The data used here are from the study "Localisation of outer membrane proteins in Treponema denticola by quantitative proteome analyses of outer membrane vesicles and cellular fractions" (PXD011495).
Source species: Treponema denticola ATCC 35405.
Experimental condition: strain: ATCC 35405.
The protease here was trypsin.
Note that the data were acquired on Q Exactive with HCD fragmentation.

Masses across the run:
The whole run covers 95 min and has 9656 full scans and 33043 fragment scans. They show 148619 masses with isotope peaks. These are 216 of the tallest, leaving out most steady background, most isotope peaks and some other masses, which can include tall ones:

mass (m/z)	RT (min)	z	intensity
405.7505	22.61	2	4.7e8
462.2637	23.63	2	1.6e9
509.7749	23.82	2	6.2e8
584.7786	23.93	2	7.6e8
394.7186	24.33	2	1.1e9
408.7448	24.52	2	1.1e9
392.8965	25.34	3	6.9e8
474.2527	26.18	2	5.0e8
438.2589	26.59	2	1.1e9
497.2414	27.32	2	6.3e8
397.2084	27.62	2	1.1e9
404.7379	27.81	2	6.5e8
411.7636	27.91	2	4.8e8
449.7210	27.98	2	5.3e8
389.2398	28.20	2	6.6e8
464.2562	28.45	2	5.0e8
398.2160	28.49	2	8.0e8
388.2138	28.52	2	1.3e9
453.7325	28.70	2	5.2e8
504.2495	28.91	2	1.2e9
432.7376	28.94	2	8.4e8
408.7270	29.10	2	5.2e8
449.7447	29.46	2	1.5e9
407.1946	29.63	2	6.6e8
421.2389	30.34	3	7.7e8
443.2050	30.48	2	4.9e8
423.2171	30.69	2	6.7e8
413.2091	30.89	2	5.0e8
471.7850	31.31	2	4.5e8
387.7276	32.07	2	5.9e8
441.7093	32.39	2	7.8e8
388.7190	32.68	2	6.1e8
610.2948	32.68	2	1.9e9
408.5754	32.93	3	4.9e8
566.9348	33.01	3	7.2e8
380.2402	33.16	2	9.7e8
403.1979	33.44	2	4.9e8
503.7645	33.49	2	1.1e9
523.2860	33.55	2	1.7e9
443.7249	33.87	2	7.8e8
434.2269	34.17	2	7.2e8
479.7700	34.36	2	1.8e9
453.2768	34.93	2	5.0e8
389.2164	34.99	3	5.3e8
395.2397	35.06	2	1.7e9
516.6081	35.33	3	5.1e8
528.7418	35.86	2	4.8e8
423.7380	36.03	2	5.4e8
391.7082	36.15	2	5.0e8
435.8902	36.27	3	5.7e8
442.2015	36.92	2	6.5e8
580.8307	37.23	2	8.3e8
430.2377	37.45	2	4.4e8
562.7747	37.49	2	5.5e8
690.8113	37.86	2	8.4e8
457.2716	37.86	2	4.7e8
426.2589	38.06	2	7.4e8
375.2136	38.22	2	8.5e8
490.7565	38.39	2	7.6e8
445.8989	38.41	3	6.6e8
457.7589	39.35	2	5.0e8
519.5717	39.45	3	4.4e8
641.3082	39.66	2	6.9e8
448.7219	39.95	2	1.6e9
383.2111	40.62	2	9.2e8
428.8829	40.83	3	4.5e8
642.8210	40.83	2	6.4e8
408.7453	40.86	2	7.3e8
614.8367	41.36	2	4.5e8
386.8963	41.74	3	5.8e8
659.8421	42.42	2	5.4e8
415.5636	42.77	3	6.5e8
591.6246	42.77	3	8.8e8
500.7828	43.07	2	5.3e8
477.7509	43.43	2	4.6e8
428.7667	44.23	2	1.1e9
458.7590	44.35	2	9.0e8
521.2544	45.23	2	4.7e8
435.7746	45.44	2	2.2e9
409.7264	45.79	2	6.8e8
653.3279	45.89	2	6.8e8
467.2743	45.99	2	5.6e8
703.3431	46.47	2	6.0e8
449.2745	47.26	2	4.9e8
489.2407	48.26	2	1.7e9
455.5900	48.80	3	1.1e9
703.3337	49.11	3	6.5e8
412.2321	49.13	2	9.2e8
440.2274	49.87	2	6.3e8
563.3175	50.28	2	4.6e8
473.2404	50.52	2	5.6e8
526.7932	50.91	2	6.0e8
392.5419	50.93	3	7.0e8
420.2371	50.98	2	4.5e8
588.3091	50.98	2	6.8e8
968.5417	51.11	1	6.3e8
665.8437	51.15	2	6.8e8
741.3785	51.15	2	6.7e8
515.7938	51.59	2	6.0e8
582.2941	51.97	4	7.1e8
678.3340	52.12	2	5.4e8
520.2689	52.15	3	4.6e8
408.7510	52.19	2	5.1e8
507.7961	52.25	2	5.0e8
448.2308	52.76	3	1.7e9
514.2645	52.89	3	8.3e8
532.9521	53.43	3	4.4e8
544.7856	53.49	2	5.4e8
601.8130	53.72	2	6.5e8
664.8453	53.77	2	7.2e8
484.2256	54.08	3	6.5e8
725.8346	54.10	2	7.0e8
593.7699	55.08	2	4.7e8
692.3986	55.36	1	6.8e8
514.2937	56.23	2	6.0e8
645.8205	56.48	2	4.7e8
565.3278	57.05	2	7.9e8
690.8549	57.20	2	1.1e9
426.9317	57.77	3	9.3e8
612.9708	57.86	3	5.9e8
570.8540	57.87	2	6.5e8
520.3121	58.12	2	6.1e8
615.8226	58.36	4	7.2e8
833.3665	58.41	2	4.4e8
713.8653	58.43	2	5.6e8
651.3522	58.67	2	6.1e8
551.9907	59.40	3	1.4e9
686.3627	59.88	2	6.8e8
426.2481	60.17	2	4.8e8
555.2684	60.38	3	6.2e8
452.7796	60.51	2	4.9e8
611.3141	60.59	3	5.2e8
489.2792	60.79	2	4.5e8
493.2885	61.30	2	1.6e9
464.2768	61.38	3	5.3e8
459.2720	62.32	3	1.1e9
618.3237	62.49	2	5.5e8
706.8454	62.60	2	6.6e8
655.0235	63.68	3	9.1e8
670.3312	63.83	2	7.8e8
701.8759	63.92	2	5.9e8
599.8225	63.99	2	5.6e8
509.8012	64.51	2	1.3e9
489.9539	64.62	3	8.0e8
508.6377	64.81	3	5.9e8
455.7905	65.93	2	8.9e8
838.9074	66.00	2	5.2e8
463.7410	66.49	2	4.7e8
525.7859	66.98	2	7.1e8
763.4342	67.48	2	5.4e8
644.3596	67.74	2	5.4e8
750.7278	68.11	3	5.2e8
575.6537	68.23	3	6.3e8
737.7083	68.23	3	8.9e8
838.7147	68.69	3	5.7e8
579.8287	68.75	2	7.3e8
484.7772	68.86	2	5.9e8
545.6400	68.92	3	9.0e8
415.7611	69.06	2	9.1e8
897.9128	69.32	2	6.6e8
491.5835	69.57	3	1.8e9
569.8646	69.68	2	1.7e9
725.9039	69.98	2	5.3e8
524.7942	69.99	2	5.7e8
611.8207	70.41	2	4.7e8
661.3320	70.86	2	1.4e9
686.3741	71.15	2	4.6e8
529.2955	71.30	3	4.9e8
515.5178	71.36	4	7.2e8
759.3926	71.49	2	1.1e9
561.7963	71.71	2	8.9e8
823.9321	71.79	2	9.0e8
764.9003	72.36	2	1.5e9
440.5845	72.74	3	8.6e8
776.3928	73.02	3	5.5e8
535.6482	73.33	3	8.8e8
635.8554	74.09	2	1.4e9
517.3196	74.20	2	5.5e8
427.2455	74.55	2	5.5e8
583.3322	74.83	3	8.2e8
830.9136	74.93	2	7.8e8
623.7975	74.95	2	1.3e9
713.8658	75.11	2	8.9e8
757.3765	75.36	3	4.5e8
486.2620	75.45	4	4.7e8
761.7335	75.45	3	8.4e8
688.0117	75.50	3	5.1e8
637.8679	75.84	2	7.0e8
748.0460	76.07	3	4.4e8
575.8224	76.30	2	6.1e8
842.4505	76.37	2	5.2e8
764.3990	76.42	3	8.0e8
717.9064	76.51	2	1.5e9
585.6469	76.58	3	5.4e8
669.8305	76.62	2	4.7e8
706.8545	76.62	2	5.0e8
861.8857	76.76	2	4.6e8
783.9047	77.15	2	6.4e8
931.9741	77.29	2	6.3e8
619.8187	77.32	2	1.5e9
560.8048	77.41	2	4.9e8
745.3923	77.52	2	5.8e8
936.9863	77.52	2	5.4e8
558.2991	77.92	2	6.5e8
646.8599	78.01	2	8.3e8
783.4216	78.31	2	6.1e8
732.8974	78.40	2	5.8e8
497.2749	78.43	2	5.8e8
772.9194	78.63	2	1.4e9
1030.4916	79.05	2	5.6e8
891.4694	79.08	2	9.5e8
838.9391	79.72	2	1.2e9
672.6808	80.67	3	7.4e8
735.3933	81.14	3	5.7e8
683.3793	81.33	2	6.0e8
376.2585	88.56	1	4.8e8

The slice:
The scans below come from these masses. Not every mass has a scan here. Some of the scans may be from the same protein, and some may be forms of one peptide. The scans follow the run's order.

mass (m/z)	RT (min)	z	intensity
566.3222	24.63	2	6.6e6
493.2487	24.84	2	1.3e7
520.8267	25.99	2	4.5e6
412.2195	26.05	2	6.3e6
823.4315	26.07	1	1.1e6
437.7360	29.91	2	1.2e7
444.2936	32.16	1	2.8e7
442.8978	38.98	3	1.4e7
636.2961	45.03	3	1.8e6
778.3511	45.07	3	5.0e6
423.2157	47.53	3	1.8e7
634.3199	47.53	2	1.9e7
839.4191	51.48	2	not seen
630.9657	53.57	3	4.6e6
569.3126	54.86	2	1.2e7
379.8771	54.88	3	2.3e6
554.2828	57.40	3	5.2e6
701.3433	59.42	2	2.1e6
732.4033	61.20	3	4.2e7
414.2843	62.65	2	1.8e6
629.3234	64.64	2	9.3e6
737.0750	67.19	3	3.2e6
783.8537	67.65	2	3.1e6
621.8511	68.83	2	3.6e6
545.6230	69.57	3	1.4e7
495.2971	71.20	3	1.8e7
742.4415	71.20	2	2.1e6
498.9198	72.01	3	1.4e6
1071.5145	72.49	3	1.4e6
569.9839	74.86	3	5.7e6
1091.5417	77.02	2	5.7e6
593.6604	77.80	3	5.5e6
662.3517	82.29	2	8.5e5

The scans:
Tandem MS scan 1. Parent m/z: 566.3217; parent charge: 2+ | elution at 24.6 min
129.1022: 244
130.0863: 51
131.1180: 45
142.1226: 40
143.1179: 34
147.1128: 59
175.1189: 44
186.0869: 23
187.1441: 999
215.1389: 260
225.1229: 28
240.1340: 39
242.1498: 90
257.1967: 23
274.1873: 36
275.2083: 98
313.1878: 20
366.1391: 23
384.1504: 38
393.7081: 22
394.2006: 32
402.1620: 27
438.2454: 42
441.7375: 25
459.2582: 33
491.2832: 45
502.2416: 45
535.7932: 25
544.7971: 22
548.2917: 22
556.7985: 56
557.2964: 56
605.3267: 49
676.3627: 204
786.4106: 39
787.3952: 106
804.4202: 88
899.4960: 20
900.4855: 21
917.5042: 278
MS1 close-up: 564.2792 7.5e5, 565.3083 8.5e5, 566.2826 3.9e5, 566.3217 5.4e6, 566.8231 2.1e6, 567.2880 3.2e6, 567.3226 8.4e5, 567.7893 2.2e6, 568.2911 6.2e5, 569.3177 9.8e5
Identified fragments: 147.1128 y1+ +K, 275.2083 y2+ +K, 491.2832 y4+ +SE, 605.3267 y5+ +N, 676.3627 y6+ +A, 804.4202 y7+ +Q, 917.5042 y8+ +L, 459.2582 y8++, 215.1389 b2+ +TI, 129.1022 y1-H2O+, 130.0863 y1-NH3+, 257.1967 y2-H2O+, 786.4106 y7-H2O+, 787.3952 y7-NH3+, 393.7081 y7-H2O++, 394.2006 y7-NH3++, 899.4960 y8-H2O+, 900.4855 y8-NH3+, 187.1441 a2+, 186.0869 int. AN, 242.1498 int. LQ, 313.1878 int. LQA, 402.1620 int. ANSE
Top candidate: TILQANSEKK
Match confidence: 99%
Not ruled out: nothing close
Protein: Methyl-accepting chemotaxis protein (TDE_0072, Q73RL6)

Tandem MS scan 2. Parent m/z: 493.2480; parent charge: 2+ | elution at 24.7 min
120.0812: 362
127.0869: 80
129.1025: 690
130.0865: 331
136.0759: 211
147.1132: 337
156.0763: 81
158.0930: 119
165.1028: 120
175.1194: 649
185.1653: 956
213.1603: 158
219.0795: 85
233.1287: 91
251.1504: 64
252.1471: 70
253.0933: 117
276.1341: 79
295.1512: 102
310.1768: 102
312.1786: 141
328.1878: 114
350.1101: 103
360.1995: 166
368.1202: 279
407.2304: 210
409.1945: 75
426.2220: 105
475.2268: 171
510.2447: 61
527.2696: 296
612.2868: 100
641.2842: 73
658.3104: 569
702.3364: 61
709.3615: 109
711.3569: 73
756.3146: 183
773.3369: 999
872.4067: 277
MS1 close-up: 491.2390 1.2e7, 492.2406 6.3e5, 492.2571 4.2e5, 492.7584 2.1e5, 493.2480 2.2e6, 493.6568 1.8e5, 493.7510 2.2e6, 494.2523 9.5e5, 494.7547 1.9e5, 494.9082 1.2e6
Identified fragments: 175.1194 y1+ +R, 312.1786 y2+ +H, 426.2220 y3+ +N, 527.2696 y4+ +T, 658.3104 y5+ +M, 773.3369 y6+ +D, 872.4067 y7+ +V, 213.1603 b2+ +IV, 328.1878 b3+ +D, 158.0930 y1-NH3+, 295.1512 y2-NH3+, 409.1945 y3-NH3+, 510.2447 y4-NH3+, 641.2842 y5-NH3+, 756.3146 y6-NH3+, 310.1768 b3-H2O+, 185.1653 a2+
Top candidate: IVDMTNHR
Match confidence: 99%
Not ruled out: nothing close
Protein: ABC transporter, ATP-binding protein (TDE_1852, Q73LL0)

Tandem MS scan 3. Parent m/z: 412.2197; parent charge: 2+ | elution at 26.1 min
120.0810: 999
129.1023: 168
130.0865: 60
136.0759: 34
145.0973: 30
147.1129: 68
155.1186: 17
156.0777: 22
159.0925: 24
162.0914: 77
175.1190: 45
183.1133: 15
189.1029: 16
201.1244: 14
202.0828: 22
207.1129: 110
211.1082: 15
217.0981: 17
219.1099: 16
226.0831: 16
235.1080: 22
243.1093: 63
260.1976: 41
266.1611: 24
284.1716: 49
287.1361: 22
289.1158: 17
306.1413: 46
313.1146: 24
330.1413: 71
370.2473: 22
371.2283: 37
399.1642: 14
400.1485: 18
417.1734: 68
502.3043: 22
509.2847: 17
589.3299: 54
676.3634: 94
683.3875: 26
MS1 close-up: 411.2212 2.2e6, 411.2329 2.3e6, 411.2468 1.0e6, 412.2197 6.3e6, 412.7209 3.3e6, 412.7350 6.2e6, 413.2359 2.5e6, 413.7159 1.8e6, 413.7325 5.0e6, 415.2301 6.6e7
Identified fragments: 147.1129 y1+ +K, 260.1976 y2+ +I, 502.3043 y4+ +NQ, 589.3299 y5+ +S, 676.3634 y6+ +S, 235.1080 b2+ +FS, 129.1023 y1-H2O+, 130.0865 y1-NH3+, 370.2473 y3-H2O+, 371.2283 y3-NH3+, 217.0981 b2-H2O+, 207.1129 a2+, 202.0828 int. SN, 243.1093 int. NQ, 289.1158 int. SSN, 330.1413 int. SNQ, 417.1734 int. SSNQ, 120.0810 Imm-F
Top candidate: FSSNQIK
Match confidence: 85%
Not ruled out: nothing close
Protein: Methyl-accepting chemotaxis protein (TDE_0072, Q73RL6)

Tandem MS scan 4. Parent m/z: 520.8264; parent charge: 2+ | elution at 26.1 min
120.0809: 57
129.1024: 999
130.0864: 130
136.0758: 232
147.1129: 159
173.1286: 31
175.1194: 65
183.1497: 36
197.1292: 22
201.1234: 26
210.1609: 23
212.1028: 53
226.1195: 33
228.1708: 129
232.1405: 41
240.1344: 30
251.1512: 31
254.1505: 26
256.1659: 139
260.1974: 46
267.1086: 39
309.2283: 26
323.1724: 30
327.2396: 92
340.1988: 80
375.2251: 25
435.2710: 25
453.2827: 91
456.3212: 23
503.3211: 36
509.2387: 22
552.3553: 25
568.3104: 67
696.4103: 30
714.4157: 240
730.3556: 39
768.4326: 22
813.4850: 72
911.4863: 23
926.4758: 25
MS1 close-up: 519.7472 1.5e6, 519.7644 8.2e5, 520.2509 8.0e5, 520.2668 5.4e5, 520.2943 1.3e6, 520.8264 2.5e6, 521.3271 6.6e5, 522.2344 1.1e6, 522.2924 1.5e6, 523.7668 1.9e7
Identified fragments: 147.1129 y1+ +K, 375.2251 y3+ +LD, 503.3211 y4+ +K, 714.4157 y6+ +PN, 813.4850 y7+ +V, 228.1708 b2+ +VK, 327.2396 b3+ +V, 129.1024 y1-H2O+, 130.0864 y1-NH3+, 696.4103 y6-H2O+, 210.1609 b2-H2O+, 309.2283 b3-H2O+, 340.1988 int. PNK, 453.2827 int. PNKL, 568.3104 int. PNKLD
Top candidate: VKVPNKLDK
Match confidence: 98%
Not ruled out: nothing close
Protein: ABC transporter, ATP-binding protein (TDE_1852, Q73LL0)

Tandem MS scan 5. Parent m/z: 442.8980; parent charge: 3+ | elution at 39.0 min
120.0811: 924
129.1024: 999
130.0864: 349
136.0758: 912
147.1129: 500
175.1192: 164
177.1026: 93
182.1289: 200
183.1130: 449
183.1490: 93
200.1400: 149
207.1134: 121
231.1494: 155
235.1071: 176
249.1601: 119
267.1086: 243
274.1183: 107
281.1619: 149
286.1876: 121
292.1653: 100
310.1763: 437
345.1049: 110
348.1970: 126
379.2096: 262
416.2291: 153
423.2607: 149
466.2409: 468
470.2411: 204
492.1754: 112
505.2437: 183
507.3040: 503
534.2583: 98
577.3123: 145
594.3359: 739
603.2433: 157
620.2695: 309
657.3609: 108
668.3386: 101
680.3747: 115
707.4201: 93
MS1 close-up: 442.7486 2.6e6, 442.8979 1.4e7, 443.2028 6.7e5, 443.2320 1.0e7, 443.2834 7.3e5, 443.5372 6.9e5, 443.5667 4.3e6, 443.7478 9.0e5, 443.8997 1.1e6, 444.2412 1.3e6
Identified fragments: 147.1129 y1+ +K, 507.3040 y4+ +GFR, 594.3359 y5+ +S, 707.4201 y6+ +L, 505.2437 b4+, 620.2695 b5+ +D, 129.1024 y1-H2O+, 130.0864 y1-NH3+, 286.1876 y2-NH3+, 577.3123 y5-NH3+, 603.2433 b5-NH3+, 345.1049 int. NDD, 492.1754 int. FNDD, 120.0811 Imm-F
Top candidate: KFNDDLSGFRK
Match confidence: 99%
Not ruled out: nothing close
Protein: Methyl-accepting chemotaxis protein (TDE_0072, Q73RL6)

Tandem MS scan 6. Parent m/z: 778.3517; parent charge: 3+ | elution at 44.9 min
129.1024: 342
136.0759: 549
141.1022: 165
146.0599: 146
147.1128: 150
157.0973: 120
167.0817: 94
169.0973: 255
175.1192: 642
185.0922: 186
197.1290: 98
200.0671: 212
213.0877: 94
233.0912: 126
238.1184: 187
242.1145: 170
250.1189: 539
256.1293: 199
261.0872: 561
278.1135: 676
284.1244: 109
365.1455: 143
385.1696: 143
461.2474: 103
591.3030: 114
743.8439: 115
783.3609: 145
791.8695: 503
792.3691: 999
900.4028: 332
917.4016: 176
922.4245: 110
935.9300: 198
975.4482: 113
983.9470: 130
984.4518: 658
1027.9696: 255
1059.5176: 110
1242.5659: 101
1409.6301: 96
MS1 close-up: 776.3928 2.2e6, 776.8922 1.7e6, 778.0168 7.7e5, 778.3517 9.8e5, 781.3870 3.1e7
Identified fragments: none
Top candidate: no peptide assigned

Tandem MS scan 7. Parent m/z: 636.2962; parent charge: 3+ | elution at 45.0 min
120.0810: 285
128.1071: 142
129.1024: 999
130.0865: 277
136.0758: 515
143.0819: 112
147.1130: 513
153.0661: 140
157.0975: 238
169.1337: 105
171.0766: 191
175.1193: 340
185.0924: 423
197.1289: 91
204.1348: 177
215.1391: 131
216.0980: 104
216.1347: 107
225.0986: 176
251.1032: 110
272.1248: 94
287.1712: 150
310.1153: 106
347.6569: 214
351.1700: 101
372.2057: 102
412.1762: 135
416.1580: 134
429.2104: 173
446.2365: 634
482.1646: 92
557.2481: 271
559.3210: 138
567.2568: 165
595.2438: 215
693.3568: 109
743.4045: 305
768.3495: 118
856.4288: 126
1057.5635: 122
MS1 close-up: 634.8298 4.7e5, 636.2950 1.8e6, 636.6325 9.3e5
Identified fragments: 147.1130 y1+ +K, 204.1348 y2+ +G, 351.1700 y3+ +M[Oxidation], 429.2104 y7++, 225.0986 b2+ +HS, 557.2481 b5+ +AFN, 347.6569 b6++ +H, 412.1762 b7++ +E, 129.1024 y1-H2O+, 130.0865 y1-NH3+, 287.1712 y3-CH4SO+, 567.2568 b10-H2O++, 120.0810 Imm-F, 136.0758 Imm-Y
Top candidate: HSAFNHELNTYELM[Oxidation]GK
Match confidence: 99%
Not ruled out: nothing close
Protein: Methyl-accepting chemotaxis protein (TDE_0072, Q73RL6)

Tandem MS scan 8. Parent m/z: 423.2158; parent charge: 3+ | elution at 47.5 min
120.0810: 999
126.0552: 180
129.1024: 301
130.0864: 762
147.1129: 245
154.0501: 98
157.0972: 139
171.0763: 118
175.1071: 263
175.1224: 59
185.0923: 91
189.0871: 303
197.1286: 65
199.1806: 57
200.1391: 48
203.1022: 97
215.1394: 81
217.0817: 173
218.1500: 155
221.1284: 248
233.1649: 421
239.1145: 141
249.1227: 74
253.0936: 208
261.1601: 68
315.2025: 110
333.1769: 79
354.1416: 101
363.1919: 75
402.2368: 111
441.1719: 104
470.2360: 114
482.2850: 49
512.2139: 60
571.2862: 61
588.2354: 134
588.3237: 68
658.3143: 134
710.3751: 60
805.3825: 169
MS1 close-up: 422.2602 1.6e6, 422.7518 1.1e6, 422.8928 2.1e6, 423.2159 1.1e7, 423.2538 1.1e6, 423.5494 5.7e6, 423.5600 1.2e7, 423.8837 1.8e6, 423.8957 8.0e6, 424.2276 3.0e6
Identified fragments: 147.1129 y1+ +K, 218.1500 y2+ +A, 333.1769 y3+ +D, 470.2360 y4+ +H, 571.2862 y5+ +T, 658.3143 y6+ +S, 805.3825 y7+ +F, 203.1022 b2+ +TT, 129.1024 y1-H2O+, 130.0864 y1-NH3+, 200.1391 y2-H2O+, 185.0923 b2-H2O+, 175.1071 a2+, 171.0763 int. ST-H2O, 189.0871 int. ST, 221.1284 int. TF-CO, 233.1649 int. FI-CO, 239.1145 int. TH, 249.1227 int. TF, 253.0936 int. HD, 261.1601 int. FI, 354.1416 int. THD, 441.1719 int. STHD, 120.0810 Imm-F
Top candidate: TTFIFSTHDAK
Match confidence: 99%
Not ruled out: nothing close
Protein: ABC transporter, ATP-binding protein (TDE_1852, Q73LL0)

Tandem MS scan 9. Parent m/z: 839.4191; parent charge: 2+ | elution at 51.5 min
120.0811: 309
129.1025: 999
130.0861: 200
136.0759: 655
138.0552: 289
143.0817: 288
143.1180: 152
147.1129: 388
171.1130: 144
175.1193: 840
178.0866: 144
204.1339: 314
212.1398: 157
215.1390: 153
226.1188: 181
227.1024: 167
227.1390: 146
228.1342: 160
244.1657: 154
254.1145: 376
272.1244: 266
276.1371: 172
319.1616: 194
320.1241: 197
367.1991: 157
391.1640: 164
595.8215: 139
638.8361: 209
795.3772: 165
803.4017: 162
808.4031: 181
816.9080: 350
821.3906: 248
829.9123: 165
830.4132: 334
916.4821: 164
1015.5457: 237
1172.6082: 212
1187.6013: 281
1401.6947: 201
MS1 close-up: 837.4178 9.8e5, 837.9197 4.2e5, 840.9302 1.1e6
Identified fragments: 175.1193 y1+ +R, 803.4017 y7+, 916.4821 y8+ +L, 1015.5457 y9+ +V, 1187.6013 y11+ +GD, 1401.6947 y13+ +DV, 276.1371 b2+ +M[Oxidation]K, 391.1640 b3+ +D, 212.1398 b2-CH4SO+, 829.9123 p-H2O++, 272.1244 int. DVG, 830.4132 p-H2O++ isotope
Top candidate: M[Oxidation]KDVGDVLAQNISDR picked at isotope +1
Match confidence: 99%
Not ruled out: nothing close
Protein: Methyl-accepting chemotaxis protein (TDE_0072, Q73RL6)

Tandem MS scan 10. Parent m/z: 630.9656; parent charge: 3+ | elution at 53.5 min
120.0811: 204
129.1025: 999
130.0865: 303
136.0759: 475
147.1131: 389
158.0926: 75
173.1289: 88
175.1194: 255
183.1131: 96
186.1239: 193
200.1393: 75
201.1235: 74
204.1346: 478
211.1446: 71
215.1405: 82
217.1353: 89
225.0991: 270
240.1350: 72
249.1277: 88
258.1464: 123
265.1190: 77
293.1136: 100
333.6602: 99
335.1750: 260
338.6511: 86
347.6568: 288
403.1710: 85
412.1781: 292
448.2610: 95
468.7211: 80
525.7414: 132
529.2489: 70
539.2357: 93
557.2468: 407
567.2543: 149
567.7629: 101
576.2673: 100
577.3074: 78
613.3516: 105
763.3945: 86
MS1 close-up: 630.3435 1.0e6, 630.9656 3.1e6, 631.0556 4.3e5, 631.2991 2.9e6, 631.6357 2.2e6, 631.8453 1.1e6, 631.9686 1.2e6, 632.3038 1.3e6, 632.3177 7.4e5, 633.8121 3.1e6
Compared with scan 7, this peptide measures about 15.99 Da lighter. Shared peaks include scan 7's b2+, b5+, b6++, b7++, y1+ and y2+. Moved by the same mass: that scan's y3+ to 335.1750.
Identified fragments: 147.1131 y1+ +K, 204.1346 y2+ +G, 335.1750 y3+ +M, 448.2610 y4+ +L, 577.3074 y5+ +E, 225.0991 b2+ +HS, 557.2468 b5+ +AFN, 347.6568 b6++ +H, 412.1781 b7++ +E, 468.7211 b8++ +L, 525.7414 b9++ +N, 576.2673 b10++ +T, 129.1025 y1-H2O+, 130.0865 y1-NH3+, 186.1239 y2-H2O+, 539.2357 b5-H2O+, 338.6511 b6-H2O++, 403.1710 b7-H2O++, 529.2489 a5+, 265.1190 int. TY, 293.1136 int. YE, 120.0811 Imm-F, 136.0759 Imm-Y
Top candidate: HSAFNHELNTYELMGK
Match confidence: 99%
Not ruled out: nothing close
Protein: Methyl-accepting chemotaxis protein (TDE_0072, Q73RL6)

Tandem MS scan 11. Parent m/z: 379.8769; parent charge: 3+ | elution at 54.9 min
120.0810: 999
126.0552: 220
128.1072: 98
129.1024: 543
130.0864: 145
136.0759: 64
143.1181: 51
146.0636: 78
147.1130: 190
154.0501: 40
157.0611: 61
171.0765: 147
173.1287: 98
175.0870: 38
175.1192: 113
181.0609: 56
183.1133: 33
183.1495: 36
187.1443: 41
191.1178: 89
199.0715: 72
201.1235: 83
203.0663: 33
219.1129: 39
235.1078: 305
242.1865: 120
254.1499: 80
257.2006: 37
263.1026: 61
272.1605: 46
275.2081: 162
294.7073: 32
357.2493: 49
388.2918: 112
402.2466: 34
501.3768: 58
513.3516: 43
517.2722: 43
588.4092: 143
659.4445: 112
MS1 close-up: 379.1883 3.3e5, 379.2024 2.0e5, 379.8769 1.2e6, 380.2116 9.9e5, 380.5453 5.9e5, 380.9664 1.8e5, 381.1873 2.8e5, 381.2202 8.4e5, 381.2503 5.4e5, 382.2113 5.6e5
Identified fragments: 147.1130 y1+ +K, 275.2081 y2+ +K, 388.2918 y3+ +L, 501.3768 y4+ +L, 588.4092 y5+ +S, 294.7073 y5++, 659.4445 y6+ +A, 129.1024 y1-H2O+, 130.0864 y1-NH3+, 199.0715 b2-H2O+, 173.1287 int. SL-CO, 183.1133 int. SL-H2O, 191.1178 int. FA-CO, 201.1235 int. SL, 203.0663 int. SD, 219.1129 int. FA, 235.1078 int. DF-CO, 242.1865 int. LK, 254.1499 int. ASL-H2O, 263.1026 int. DF, 272.1605 int. ASL, 120.0810 Imm-F
Top candidate: ESDFASLLKK
Match confidence: 99%
Not ruled out: nothing close
Protein: ABC transporter, ATP-binding protein (TDE_1852, Q73LL0)

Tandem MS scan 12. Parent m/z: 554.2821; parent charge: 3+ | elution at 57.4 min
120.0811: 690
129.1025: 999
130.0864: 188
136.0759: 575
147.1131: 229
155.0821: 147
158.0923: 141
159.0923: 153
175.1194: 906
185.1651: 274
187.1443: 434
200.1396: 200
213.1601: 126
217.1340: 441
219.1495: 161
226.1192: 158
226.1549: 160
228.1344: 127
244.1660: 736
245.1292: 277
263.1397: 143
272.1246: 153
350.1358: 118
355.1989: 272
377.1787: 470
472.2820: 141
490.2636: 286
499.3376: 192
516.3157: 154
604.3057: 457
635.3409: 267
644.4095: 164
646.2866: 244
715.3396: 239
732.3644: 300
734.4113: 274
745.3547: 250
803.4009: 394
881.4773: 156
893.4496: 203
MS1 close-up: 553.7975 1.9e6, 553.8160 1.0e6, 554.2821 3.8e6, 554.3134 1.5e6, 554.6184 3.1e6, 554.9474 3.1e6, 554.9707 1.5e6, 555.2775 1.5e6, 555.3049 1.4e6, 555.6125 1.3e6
Identified fragments: 175.1194 y1+ +R, 377.1787 y3+ +SD, 490.2636 y4+ +I, 604.3057 y5+ +N, 732.3644 y6+ +Q, 803.4009 y7+ +A, 646.2866 b6+, 745.3547 b7+ +V, 158.0923 y1-NH3+, 715.3396 y6-NH3+, 272.1246 int. DVG
Top candidate: MKDVGDVLAQNISDR
Match confidence: 99%
Not ruled out: nothing close
Protein: Methyl-accepting chemotaxis protein (TDE_0072, Q73RL6)
Likely interfering peptide: AGPFVYVEPK/2 at m/z 553.80, with 147.1131 y1+, 226.1192 b3+, 244.1660 y2+, 635.3409 y5+, 734.4113 y6+, 881.4773 y7+

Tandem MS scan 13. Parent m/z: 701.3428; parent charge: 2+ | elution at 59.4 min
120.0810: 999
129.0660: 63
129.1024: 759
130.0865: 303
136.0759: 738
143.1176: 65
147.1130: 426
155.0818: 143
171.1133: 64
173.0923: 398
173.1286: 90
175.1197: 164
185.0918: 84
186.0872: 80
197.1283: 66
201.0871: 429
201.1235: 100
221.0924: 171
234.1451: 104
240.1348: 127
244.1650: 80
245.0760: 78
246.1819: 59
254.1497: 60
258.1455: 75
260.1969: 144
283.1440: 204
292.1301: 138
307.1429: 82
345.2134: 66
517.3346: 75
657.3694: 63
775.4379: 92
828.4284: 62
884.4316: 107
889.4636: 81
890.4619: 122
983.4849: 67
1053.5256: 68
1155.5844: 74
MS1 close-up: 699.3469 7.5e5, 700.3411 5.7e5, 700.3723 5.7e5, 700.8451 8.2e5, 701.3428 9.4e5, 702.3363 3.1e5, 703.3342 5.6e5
Identified fragments: 147.1130 y1+ +K, 260.1969 y2+ +L, 517.3346 y5+ +GSI, 889.4636 y8+ +DEQ, 201.0871 b2+ +AE, 129.1024 y1-H2O+, 130.0865 y1-NH3+, 173.0923 a2+, 173.1286 int. SI-CO, 186.0872 int. QG, 201.1235 int. SI, 240.1348 int. GSI-H2O, 245.0760 int. DE, 258.1455 int. GSI, 120.0810 Imm-F, 136.0759 Imm-Y, 890.4619 y8+ isotope
Top candidate: AEFYDEQGSILK picked at isotope +2
Match confidence: 80%
Not ruled out: nothing close
Protein: Uncharacterized protein TP-0789 domain-containing protein (TDE_2009, Q73L56), if the peptide is right

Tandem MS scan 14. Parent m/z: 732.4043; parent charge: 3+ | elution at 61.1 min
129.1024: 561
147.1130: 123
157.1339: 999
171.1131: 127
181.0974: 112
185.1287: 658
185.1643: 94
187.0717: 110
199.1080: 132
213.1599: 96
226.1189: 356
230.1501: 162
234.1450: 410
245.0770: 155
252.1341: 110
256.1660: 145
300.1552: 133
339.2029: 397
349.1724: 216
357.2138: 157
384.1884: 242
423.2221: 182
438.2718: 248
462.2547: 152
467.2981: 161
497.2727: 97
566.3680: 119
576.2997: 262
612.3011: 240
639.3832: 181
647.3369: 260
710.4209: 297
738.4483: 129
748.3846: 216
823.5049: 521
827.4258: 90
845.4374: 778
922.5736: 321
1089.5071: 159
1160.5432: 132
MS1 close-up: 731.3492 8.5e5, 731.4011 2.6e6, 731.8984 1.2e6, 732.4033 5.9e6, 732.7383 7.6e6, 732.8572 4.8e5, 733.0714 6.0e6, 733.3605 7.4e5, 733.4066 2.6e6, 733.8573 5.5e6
Identified fragments: 147.1130 y1+ +K, 234.1450 y2+ +S, 349.1724 y3+ +D, 462.2547 y4+ +L, 576.2997 y5+ +N, 647.3369 y6+ +A, 748.3846 y7+ +T, 845.4374 y8+ +P, 423.2221 y8++, 1089.5071 y10+ +DE, 1160.5432 y11+ +A, 185.1287 b2+ +AL, 256.1660 b3+ +A, 357.2138 b4+ +T, 710.4209 b7+ +KPQ, 823.5049 b8+ +I, 922.5736 b9+ +V, 129.1024 y1-H2O+, 827.4258 y8-H2O+, 339.2029 b4-H2O+, 467.2981 b5-H2O+, 157.1339 a2+, 171.1131 int. PT-CO, 181.0974 int. PT-H2O, 185.1643 int. IV-CO, 187.0717 int. AD, 199.1080 int. PT, 213.1599 int. IV, 226.1189 int. PQ, 230.1501 int. TK, 245.0770 int. DE, 300.1552 int. LAD, 384.1884 int. PTAN, 438.2718 int. PQIV, 497.2727 int. PTANL, 612.3011 int. PTANLD
Top candidate: ALATKPQIVLADEPTANLDSK
Match confidence: 99%
Not ruled out: nothing close
Protein: ABC transporter, ATP-binding protein (TDE_1852, Q73LL0)

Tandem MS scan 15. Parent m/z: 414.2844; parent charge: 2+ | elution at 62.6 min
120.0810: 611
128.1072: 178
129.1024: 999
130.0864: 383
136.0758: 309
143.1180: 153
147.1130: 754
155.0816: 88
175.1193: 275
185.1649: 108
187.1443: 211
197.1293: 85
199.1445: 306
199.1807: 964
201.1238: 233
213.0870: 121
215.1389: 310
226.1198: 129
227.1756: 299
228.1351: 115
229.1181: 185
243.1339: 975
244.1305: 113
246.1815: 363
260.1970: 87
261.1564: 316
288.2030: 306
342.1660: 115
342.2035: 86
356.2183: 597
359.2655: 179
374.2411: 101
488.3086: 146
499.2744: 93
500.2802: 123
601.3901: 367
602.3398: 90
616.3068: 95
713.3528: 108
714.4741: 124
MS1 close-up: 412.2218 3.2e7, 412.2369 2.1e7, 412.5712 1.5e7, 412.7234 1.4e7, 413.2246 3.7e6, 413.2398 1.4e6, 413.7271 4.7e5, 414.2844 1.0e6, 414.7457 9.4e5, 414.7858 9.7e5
Identified fragments: 147.1130 y1+ +K, 246.1815 y2+ +V, 359.2655 y3+ +I, 488.3086 y4+ +E, 601.3901 y5+ +I, 714.4741 y6+ +I, 227.1756 b2+ +II, 129.1024 y1-H2O+, 130.0864 y1-NH3+, 199.1807 a2+, 342.2035 int. EIV, 356.2183 int. IIE
Top candidate: IIIEIVK
Match confidence: 99%
Not ruled out: nothing close
Protein: Uncharacterized protein (TDE_1804, Q73LQ8)

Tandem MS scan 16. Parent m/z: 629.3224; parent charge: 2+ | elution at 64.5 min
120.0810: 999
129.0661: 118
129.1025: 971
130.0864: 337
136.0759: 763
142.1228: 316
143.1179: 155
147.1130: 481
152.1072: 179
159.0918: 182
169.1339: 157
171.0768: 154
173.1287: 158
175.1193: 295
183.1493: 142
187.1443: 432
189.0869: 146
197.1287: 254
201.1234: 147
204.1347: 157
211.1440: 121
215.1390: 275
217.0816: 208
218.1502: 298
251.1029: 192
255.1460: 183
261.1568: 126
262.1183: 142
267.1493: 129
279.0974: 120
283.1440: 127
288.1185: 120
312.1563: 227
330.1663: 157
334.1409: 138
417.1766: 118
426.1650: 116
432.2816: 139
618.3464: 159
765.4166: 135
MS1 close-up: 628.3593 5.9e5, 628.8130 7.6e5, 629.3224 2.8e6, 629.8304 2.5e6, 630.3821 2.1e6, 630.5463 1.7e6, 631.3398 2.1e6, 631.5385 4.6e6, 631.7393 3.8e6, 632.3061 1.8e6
Identified fragments: 147.1130 y1+ +K, 218.1502 y2+ +A, 432.2816 y4+ +TI, 618.3464 y6+ +AD, 765.4166 y7+ +F, 215.1390 b2+ +LT, 330.1663 b3+ +D, 129.1025 y1-H2O+, 130.0864 y1-NH3+, 201.1234 y2-NH3+, 197.1287 b2-H2O+, 312.1563 b3-H2O+, 187.1443 a2+, 189.0869 int. TD-CO, 217.0816 int. TD, 251.1029 int. DY-CO, 279.0974 int. DY, 288.1185 int. ADT, 334.1409 int. FAD, 426.1650 int. DYF, 120.0810 Imm-F, 136.0759 Imm-Y
Top candidate: LTDYFADTIAK
Match confidence: 99%
Not ruled out: nothing close
Protein: Methyl-accepting chemotaxis protein (TDE_0072, Q73RL6)

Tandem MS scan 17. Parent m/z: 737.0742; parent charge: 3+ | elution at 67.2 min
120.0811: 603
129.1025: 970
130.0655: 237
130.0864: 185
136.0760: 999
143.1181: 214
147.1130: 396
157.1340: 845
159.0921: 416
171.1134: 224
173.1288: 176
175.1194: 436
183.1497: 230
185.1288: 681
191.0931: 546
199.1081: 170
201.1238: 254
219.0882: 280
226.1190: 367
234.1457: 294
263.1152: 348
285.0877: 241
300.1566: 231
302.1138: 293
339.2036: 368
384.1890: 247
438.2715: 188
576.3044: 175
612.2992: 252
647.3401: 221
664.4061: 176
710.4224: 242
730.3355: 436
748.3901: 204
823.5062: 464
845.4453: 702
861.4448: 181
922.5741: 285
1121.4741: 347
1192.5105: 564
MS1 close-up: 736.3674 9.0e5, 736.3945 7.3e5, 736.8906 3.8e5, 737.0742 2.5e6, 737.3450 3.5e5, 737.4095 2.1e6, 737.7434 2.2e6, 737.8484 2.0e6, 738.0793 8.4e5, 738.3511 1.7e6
Compared with scan 14, this peptide measures about 14.01 Da heavier. Recurring here: that scan's b8+, b9+, y1+, y2+, y5+, y6+, y7+ and y8+.
Identified fragments: 147.1130 y1+ +K, 234.1457 y2+ +S, 576.3044 y5+ +NLD, 647.3401 y6+ +A, 748.3901 y7+ +T, 845.4453 y8+ +P, 185.1288 b2+ +AL, 710.4224 b7+, 823.5062 b8+ +I, 922.5741 b9+ +V, 129.1025 y1-H2O+, 130.0864 y1-NH3+, 339.2036 b4-H2O+, 157.1340 a2+, 300.1566 int. LAD, 384.1890 int. PTAN, 438.2715 int. PQIV, 612.2992 int. PTANLD
Top candidate: ALATKPQIVLADE[Methyl]PTANLDSK
Match confidence: 75%
Not ruled out: ALATKPQIVLAD[Methyl]EPTANLDSK, probability 10%
The fragments leave the site open.
Protein: ABC transporter, ATP-binding protein (TDE_1852, Q73LL0)

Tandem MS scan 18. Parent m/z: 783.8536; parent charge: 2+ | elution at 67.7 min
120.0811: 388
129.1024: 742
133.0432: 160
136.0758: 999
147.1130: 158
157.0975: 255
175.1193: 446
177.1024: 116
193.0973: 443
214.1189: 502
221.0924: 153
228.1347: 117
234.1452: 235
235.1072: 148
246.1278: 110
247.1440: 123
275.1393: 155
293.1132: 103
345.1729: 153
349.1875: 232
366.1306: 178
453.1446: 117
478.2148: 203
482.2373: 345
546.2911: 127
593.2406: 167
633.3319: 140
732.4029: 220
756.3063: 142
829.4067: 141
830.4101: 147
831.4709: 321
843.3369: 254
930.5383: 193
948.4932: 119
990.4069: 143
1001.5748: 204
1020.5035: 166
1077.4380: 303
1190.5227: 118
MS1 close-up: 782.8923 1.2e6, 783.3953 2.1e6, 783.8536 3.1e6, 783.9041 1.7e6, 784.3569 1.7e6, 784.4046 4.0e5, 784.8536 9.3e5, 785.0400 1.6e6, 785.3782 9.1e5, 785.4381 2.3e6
Identified fragments: 147.1130 y1+ +K, 234.1452 y2+ +S, 478.2148 y4+ +DE, 593.2406 y5+ +D, 756.3063 y6+ +Y, 843.3369 y7+ +S, 990.4069 y8+ +F, 1077.4380 y9+ +S, 1190.5227 y10+ +L, 157.0975 b2+ +GV, 214.1189 b3+ +G, 129.1024 a2+, 193.0973 int. GY-CO, 221.0924 int. GY, 235.1072 int. SF, 366.1306 int. SYD, 120.0811 Imm-F, 136.0758 Imm-Y
Top candidate: GVGYLSFSYDDESK
Match confidence: 99%
Not ruled out: nothing close
Protein: Uncharacterized protein TP-0789 domain-containing protein (TDE_2009, Q73L56)

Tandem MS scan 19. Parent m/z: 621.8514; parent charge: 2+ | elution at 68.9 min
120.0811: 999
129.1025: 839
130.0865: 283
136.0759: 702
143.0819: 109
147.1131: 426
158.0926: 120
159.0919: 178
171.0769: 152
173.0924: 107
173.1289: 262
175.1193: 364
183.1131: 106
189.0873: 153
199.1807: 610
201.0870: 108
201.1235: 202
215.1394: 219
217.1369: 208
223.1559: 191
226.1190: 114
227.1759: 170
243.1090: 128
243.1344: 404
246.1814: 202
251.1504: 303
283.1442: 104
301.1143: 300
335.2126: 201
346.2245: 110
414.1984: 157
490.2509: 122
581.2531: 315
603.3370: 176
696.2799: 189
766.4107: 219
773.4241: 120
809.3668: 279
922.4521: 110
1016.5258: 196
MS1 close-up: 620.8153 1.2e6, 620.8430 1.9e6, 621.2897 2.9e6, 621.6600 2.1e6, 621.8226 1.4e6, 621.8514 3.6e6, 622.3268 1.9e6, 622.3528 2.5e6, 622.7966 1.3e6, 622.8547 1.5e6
Identified fragments: 147.1131 y1+ +K, 246.1814 y2+ +V, 490.2509 y4+ +ED, 603.3370 y5+ +L, 1016.5258 y9+, 227.1759 b2+ +IL, 129.1025 y1-H2O+, 130.0865 y1-NH3+, 199.1807 a2+, 301.1143 int. DGQ, 414.1984 int. LDGQ
Top candidate: ILDGQILEDVK
Match confidence: 99%
Not ruled out: nothing close
Protein: ABC transporter, ATP-binding protein (TDE_1852, Q73LL0)

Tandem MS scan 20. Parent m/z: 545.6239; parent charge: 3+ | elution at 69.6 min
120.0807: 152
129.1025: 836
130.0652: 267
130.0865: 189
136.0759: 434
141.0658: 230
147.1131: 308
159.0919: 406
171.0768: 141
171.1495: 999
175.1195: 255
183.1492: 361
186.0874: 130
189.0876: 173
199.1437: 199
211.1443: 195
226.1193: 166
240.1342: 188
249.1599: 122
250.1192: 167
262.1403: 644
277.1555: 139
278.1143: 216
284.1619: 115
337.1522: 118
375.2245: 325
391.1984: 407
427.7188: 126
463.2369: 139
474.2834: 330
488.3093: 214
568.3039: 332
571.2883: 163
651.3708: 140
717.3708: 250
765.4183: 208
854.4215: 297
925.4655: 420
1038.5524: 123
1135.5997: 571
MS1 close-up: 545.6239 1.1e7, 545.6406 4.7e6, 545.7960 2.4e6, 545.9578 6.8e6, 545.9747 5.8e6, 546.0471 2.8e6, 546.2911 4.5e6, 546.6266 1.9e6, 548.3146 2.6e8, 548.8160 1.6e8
Identified fragments: 147.1131 y1+ +K, 262.1403 y2+ +D, 375.2245 y3+ +I, 488.3093 y4+ +L, 651.3708 y5+ +Y, 765.4183 y6+ +N, 186.0874 b2+ +AN, 571.2883 b5+ +QKE, 129.1025 y1-H2O+, 130.0865 y1-NH3+, 391.1984 int. INY, 136.0759 Imm-Y, 159.0919 Imm-W
Top candidate: ANQKEWINYLIDK
Match confidence: 99%
Not ruled out: nothing close
Protein: ABC transporter, ATP-binding protein (TDE_1852, Q73LL0)

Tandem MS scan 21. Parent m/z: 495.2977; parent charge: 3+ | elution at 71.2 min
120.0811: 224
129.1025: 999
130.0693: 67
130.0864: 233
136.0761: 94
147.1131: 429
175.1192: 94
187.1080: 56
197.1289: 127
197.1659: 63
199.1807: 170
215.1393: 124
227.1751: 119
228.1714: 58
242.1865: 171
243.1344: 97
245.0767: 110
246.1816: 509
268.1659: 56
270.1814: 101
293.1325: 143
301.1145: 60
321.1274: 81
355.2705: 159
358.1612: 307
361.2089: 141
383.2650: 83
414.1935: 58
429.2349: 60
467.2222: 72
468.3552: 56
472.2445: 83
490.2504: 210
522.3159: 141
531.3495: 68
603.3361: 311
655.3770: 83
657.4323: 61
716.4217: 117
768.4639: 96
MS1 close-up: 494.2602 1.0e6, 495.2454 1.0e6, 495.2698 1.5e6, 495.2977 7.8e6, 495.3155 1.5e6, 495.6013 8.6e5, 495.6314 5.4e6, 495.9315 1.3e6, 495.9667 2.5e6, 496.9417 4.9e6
Against scan 19, this peptide measures about 241.18 Da heavier. The peaks in common include that scan's y1+, y2+, y4+ and y5+. Shifted by that mass: scan 19's b2+ to 468.3552 (b4+ here).
Identified fragments: 147.1131 y1+ +K, 246.1816 y2+ +V, 361.2089 y3+ +D, 490.2504 y4+ +E, 603.3361 y5+ +L, 716.4217 y6+ +I, 242.1865 b2+ +IK, 355.2705 b3+ +I, 468.3552 b4+ +L, 768.4639 b7+ +DGQ, 129.1025 y1-H2O+, 130.0864 y1-NH3+, 228.1714 y2-H2O+, 472.2445 y4-H2O+, 199.1807 int. IL-CO, 215.1393 int. LE-CO, 227.1751 int. IL, 243.1344 int. LE, 245.0767 int. ED, 301.1145 int. DGQ, 358.1612 int. LED
Top candidate: IKILDGQILEDVK
Match confidence: 99%
Not ruled out: nothing close
Protein: ABC transporter, ATP-binding protein (TDE_1852, Q73LL0)

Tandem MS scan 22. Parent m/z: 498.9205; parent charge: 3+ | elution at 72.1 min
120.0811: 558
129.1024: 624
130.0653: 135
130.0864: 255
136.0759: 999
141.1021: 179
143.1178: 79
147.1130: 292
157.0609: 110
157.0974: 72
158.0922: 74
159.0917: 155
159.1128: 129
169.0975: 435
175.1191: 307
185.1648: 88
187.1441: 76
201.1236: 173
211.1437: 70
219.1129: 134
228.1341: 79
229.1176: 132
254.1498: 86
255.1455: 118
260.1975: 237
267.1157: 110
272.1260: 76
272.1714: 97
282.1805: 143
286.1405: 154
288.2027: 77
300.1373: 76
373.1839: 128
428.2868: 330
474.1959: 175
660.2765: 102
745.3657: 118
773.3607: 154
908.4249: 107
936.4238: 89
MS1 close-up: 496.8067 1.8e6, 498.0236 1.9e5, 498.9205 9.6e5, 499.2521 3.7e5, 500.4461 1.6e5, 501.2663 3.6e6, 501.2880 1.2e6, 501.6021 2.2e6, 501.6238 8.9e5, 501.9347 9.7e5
Identified fragments: 147.1130 y1+ +K, 260.1975 y2+ +L, 428.2868 y4+ +PA, 474.1959 b4+, 660.2765 b5+ +W, 773.3607 b6+ +L, 936.4238 b7+ +Y, 129.1024 y1-H2O+, 130.0864 y1-NH3+, 745.3657 a6+, 908.4249 a7+, 282.1805 int. PAL, 300.1373 int. MPA, 136.0759 Imm-Y, 159.0917 Imm-W
Top candidate: SDDRWLYMPALK
Match confidence: 99%
Not ruled out: nothing close
Protein: Uncharacterized protein TP-0789 domain-containing protein (TDE_2009, Q73L56)

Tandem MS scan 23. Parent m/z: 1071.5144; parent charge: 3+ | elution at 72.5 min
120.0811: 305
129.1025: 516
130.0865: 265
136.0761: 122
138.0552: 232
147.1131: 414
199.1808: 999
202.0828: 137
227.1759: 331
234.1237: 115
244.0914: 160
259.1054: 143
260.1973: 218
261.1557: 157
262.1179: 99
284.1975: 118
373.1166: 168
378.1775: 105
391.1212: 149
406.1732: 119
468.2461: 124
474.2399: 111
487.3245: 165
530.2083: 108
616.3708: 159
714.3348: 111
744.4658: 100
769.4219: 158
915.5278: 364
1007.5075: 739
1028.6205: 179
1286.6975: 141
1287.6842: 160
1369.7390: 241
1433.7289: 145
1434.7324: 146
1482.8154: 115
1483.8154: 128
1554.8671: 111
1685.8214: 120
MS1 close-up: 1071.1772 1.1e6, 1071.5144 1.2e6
Identified fragments: 147.1131 y1+ +K, 260.1973 y2+ +I, 487.3245 y4+ +NL, 616.3708 y5+ +E, 744.4658 y6+ +K, 915.5278 y8+ +GN, 1028.6205 y9+ +L, 1286.6975 y11+ +EE, 1433.7289 y12+ +M[Oxidation], 227.1759 b2+ +II, 284.1975 b3+ +G, 129.1025 y1-H2O+, 130.0865 y1-NH3+, 1369.7390 y12-CH4SO+, 1482.8154 y13-CH4SO+, 468.2461 b5-NH3+, 199.1808 a2+, 202.0828 int. SN, 234.1237 int. NF-CO, 244.0914 int. EN, 259.1054 int. GSN, 262.1179 int. NF, 406.1732 int. GSNF, 120.0811 Imm-F, 1434.7324 y12+ isotope, 1483.8154 y13-CH4SO+ isotope
Top candidate: IIGSNFENDNSEDSAAIM[Oxidation]EELGNKENLIK picked at isotope +2
Match confidence: 85%
Not ruled out: nothing close
Protein: Methyl-accepting chemotaxis protein (TDE_0072, Q73RL6)

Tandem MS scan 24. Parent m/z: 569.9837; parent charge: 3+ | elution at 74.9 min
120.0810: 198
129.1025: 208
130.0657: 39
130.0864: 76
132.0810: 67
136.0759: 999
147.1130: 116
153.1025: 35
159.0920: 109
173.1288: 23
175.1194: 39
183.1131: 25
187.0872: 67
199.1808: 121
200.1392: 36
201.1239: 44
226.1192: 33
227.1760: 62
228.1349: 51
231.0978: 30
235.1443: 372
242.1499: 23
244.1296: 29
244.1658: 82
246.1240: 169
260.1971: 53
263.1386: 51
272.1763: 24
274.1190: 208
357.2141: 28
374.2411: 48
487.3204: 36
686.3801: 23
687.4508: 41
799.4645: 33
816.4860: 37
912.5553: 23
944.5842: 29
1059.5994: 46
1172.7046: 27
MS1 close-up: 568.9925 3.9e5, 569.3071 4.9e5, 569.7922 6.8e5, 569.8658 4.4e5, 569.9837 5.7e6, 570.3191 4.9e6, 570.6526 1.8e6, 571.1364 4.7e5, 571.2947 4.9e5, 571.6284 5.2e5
Identified fragments: 147.1130 y1+ +K, 260.1971 y2+ +I, 374.2411 y3+ +N, 487.3204 y4+ +L, 244.1658 y4++, 687.4508 y6+ +SL, 816.4860 y7+ +E, 944.5842 y8+ +K, 1059.5994 y9+ +D, 1172.7046 y10+ +I, 263.1386 b2+ +YV, 129.1025 y1-H2O+, 130.0864 y1-NH3+, 357.2141 y3-NH3+, 799.4645 y7-NH3+, 235.1443 a2+, 173.1288 int. SL-CO, 183.1131 int. SL-H2O, 199.1808 int. LL-CO, 200.1392 int. LN-CO, 201.1239 int. SL, 227.1760 int. LL, 228.1349 int. LN, 244.1296 int. DK, 246.1240 int. SW-CO, 274.1190 int. SW, 136.0759 Imm-Y, 159.0920 Imm-W
Top candidate: YVSWIDKESLLNIK
Match confidence: 99%
Not ruled out: nothing close
Protein: Uncharacterized protein TP-0789 domain-containing protein (TDE_2009, Q73L56)

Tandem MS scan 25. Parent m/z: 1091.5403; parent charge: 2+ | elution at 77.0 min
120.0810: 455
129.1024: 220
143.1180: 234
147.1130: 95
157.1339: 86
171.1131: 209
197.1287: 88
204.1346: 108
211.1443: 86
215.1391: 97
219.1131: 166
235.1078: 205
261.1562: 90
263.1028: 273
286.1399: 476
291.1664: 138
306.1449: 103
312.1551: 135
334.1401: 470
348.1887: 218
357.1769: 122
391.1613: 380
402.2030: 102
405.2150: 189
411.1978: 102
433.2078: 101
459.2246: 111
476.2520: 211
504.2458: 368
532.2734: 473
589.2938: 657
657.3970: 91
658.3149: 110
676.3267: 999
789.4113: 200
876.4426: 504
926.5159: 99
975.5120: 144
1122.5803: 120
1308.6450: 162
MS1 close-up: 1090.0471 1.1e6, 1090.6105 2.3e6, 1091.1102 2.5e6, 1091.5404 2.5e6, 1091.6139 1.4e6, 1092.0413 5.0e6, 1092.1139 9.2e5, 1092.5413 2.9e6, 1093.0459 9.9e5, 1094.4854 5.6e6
Identified fragments: 147.1130 y1+ +K, 204.1346 y2+ +G, 291.1664 y3+ +S, 348.1887 y4+ +G, 532.2734 y6+ +PS, 589.2938 y7+ +G, 676.3267 y8+ +S, 789.4113 y9+ +I, 876.4426 y10+ +S, 975.5120 y11+ +V, 1122.5803 y12+ +F, 1308.6450 y14+ +GE, 171.1131 b2+ +GI, 286.1399 b3+ +D, 433.2078 b4+ +F, 504.2458 b5+ +A, 129.1024 y1-H2O+, 658.3149 y8-H2O+, 143.1180 a2+, 405.2150 a4+, 476.2520 a5+, 219.1131 int. FA, 235.1078 int. DF-CO, 263.1028 int. DF, 334.1401 int. DFA, 120.0810 Imm-F
Top candidate: GIDFAIEQGEFVSISGPSGSGK
Match confidence: 99%
Not ruled out: nothing close
Protein: ABC transporter, ATP-binding protein (TDE_1852, Q73LL0)

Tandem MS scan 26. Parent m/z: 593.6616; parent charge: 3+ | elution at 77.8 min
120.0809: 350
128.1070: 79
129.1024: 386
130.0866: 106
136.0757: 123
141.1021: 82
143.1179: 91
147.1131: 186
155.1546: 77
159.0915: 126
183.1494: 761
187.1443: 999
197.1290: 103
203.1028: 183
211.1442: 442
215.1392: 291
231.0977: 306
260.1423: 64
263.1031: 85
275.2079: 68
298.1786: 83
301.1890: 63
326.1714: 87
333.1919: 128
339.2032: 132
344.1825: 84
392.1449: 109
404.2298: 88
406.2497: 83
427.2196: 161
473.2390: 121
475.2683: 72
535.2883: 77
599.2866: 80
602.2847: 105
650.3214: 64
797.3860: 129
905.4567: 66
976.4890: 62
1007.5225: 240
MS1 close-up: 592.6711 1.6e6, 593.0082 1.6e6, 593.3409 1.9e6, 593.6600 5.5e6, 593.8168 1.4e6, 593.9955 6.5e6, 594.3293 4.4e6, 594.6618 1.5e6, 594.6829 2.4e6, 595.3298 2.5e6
Identified fragments: 147.1131 y1+ +K, 275.2079 y2+ +K, 406.2497 y3+ +M, 535.2883 y4+ +E, 650.3214 y5+ +D, 797.3860 y6+ +F, 1007.5225 y8+ +PL, 215.1392 b2+ +TL, 129.1024 y1-H2O+, 130.0866 y1-NH3+, 197.1290 b2-H2O+, 298.1786 b3-H2O+, 427.2196 b4-H2O+, 187.1443 a2+, 183.1494 int. LP-CO, 203.1028 int. TE-CO, 211.1442 int. LP, 231.0977 int. TE, 260.1423 int. MK, 263.1031 int. FD, 326.1714 int. LTE-H2O, 344.1825 int. LTE, 392.1449 int. FDE, 473.2390 int. PLFD, 602.2847 int. PLFDE, 120.0809 Imm-F
Top candidate: TLTELTLPLFDEMKK
Match confidence: 99%
Not ruled out: nothing close
Protein: Methyl-accepting chemotaxis protein (TDE_0072, Q73RL6)

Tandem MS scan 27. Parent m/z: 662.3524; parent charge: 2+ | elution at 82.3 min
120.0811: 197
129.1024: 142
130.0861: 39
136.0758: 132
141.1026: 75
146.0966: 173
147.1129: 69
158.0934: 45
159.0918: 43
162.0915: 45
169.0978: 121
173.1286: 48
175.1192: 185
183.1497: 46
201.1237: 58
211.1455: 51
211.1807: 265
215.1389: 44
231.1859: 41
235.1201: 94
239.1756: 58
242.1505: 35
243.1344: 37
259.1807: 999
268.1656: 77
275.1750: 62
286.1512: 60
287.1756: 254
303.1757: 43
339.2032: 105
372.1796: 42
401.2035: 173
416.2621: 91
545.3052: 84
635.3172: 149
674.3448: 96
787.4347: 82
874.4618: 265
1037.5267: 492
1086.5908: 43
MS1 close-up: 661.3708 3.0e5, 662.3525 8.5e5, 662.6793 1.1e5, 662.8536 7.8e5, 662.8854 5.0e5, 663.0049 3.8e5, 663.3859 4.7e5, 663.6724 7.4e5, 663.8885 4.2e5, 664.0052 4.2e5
Identified fragments: 175.1192 y1+ +R, 303.1757 y2+ +Q, 416.2621 y3+ +I, 545.3052 y4+ +E, 674.3448 y5+ +E, 787.4347 y6+ +I, 874.4618 y7+ +S, 1037.5267 y8+ +Y, 287.1756 b2+ +[Delta:H(2)C(2)]-FL, 158.0934 y1-NH3+, 286.1512 y2-NH3+, 146.0966 a1+, 259.1807 a2+, 173.1286 int. SI-CO, 201.1237 int. SI, 215.1389 int. IE-CO, 242.1505 int. IQ, 243.1344 int. IE, 372.1796 int. IEE, 120.0811 Imm-F, 136.0758 Imm-Y
Top candidate: [Delta:H(2)C(2)]-FLYSIEEIQR
Match confidence: 80%
Not ruled out: nothing close
Protein: Methyl-accepting chemotaxis protein (TDE_0072, Q73RL6), if the peptide is right

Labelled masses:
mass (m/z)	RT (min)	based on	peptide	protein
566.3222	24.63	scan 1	TILQANSEKK	Methyl-accepting chemotaxis protein (Q73RL6)
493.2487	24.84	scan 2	IVDMTNHR	ABC transporter, ATP-binding protein (Q73LL0)
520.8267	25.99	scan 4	VKVPNKLDK	ABC transporter, ATP-binding protein (Q73LL0)
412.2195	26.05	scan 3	FSSNQIK	Methyl-accepting chemotaxis protein (Q73RL6)
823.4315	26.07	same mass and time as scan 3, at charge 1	FSSNQIK	Methyl-accepting chemotaxis protein (Q73RL6)
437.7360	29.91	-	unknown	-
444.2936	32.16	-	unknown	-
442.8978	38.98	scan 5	KFNDDLSGFRK	Methyl-accepting chemotaxis protein (Q73RL6)
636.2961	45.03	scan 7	HSAFNHELNTYELM[Oxidation]GK	Methyl-accepting chemotaxis protein (Q73RL6)
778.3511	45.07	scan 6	unknown	-
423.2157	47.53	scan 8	TTFIFSTHDAK	ABC transporter, ATP-binding protein (Q73LL0)
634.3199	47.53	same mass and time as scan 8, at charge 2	TTFIFSTHDAK	ABC transporter, ATP-binding protein (Q73LL0)
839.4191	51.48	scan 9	M[Oxidation]KDVGDVLAQNISDR picked at isotope +1	Methyl-accepting chemotaxis protein (Q73RL6)
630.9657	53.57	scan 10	HSAFNHELNTYELMGK	Methyl-accepting chemotaxis protein (Q73RL6)
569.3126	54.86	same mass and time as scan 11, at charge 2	ESDFASLLKK	ABC transporter, ATP-binding protein (Q73LL0)
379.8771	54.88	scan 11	ESDFASLLKK	ABC transporter, ATP-binding protein (Q73LL0)
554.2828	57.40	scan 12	MKDVGDVLAQNISDR	Methyl-accepting chemotaxis protein (Q73RL6)
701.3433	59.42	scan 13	AEFYDEQGSILK picked at isotope +2 (uncertain)	Uncharacterized protein TP-0789 domain-containing protein (Q73L56), if the peptide is right
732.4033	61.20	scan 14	ALATKPQIVLADEPTANLDSK	ABC transporter, ATP-binding protein (Q73LL0)
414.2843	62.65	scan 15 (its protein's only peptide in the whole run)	IIIEIVK	Uncharacterized protein (Q73LQ8) (rests on one peptide)
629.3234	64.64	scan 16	LTDYFADTIAK	Methyl-accepting chemotaxis protein (Q73RL6)
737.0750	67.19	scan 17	ALATKPQIVLADE[Methyl]PTANLDSK (site uncertain)	ABC transporter, ATP-binding protein (Q73LL0)
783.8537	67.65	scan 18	GVGYLSFSYDDESK	Uncharacterized protein TP-0789 domain-containing protein (Q73L56)
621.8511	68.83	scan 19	ILDGQILEDVK	ABC transporter, ATP-binding protein (Q73LL0)
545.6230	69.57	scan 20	ANQKEWINYLIDK	ABC transporter, ATP-binding protein (Q73LL0)
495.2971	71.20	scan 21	IKILDGQILEDVK	ABC transporter, ATP-binding protein (Q73LL0)
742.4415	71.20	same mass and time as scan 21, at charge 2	IKILDGQILEDVK	ABC transporter, ATP-binding protein (Q73LL0)
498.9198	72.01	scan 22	SDDRWLYMPALK	Uncharacterized protein TP-0789 domain-containing protein (Q73L56)
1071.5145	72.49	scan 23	IIGSNFENDNSEDSAAIM[Oxidation]EELGNKENLIK picked at isotope +2	Methyl-accepting chemotaxis protein (Q73RL6)
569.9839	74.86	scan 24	YVSWIDKESLLNIK	Uncharacterized protein TP-0789 domain-containing protein (Q73L56)
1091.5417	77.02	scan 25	GIDFAIEQGEFVSISGPSGSGK	ABC transporter, ATP-binding protein (Q73LL0)
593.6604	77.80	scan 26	TLTELTLPLFDEMKK	Methyl-accepting chemotaxis protein (Q73RL6)
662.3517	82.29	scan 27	[Delta:H(2)C(2)]-FLYSIEEIQR (uncertain)	Methyl-accepting chemotaxis protein (Q73RL6), if the peptide is right

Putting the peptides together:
- Scans 1, 3, 5, 7, 9, 10, 12, 16, 23 and 26: 8 peptides of Methyl-accepting chemotaxis protein (TDE_0072, Q73RL6). These scans cover residues 52-58, 65-80, 103-117, 142-162, 235-263, 363-373 and 388-402 of its 712 residues. Scan 27 may belong here too.
- Scans 2, 4, 8, 11, 14, 17, 19, 20, 21 and 25: 9 peptides of ABC transporter, ATP-binding protein (TDE_1852, Q73LL0). These scans cover residues 25-46, 74-83, 88-96, 139-151, 178-198 and 216-247 of its 250 residues.
- Scans 18, 22 and 24: 3 peptides of Uncharacterized protein TP-0789 domain-containing protein (TDE_2009, Q73L56). These scans cover residues 89-114 and 177-190 of its 261 residues. Scan 13 may belong here too.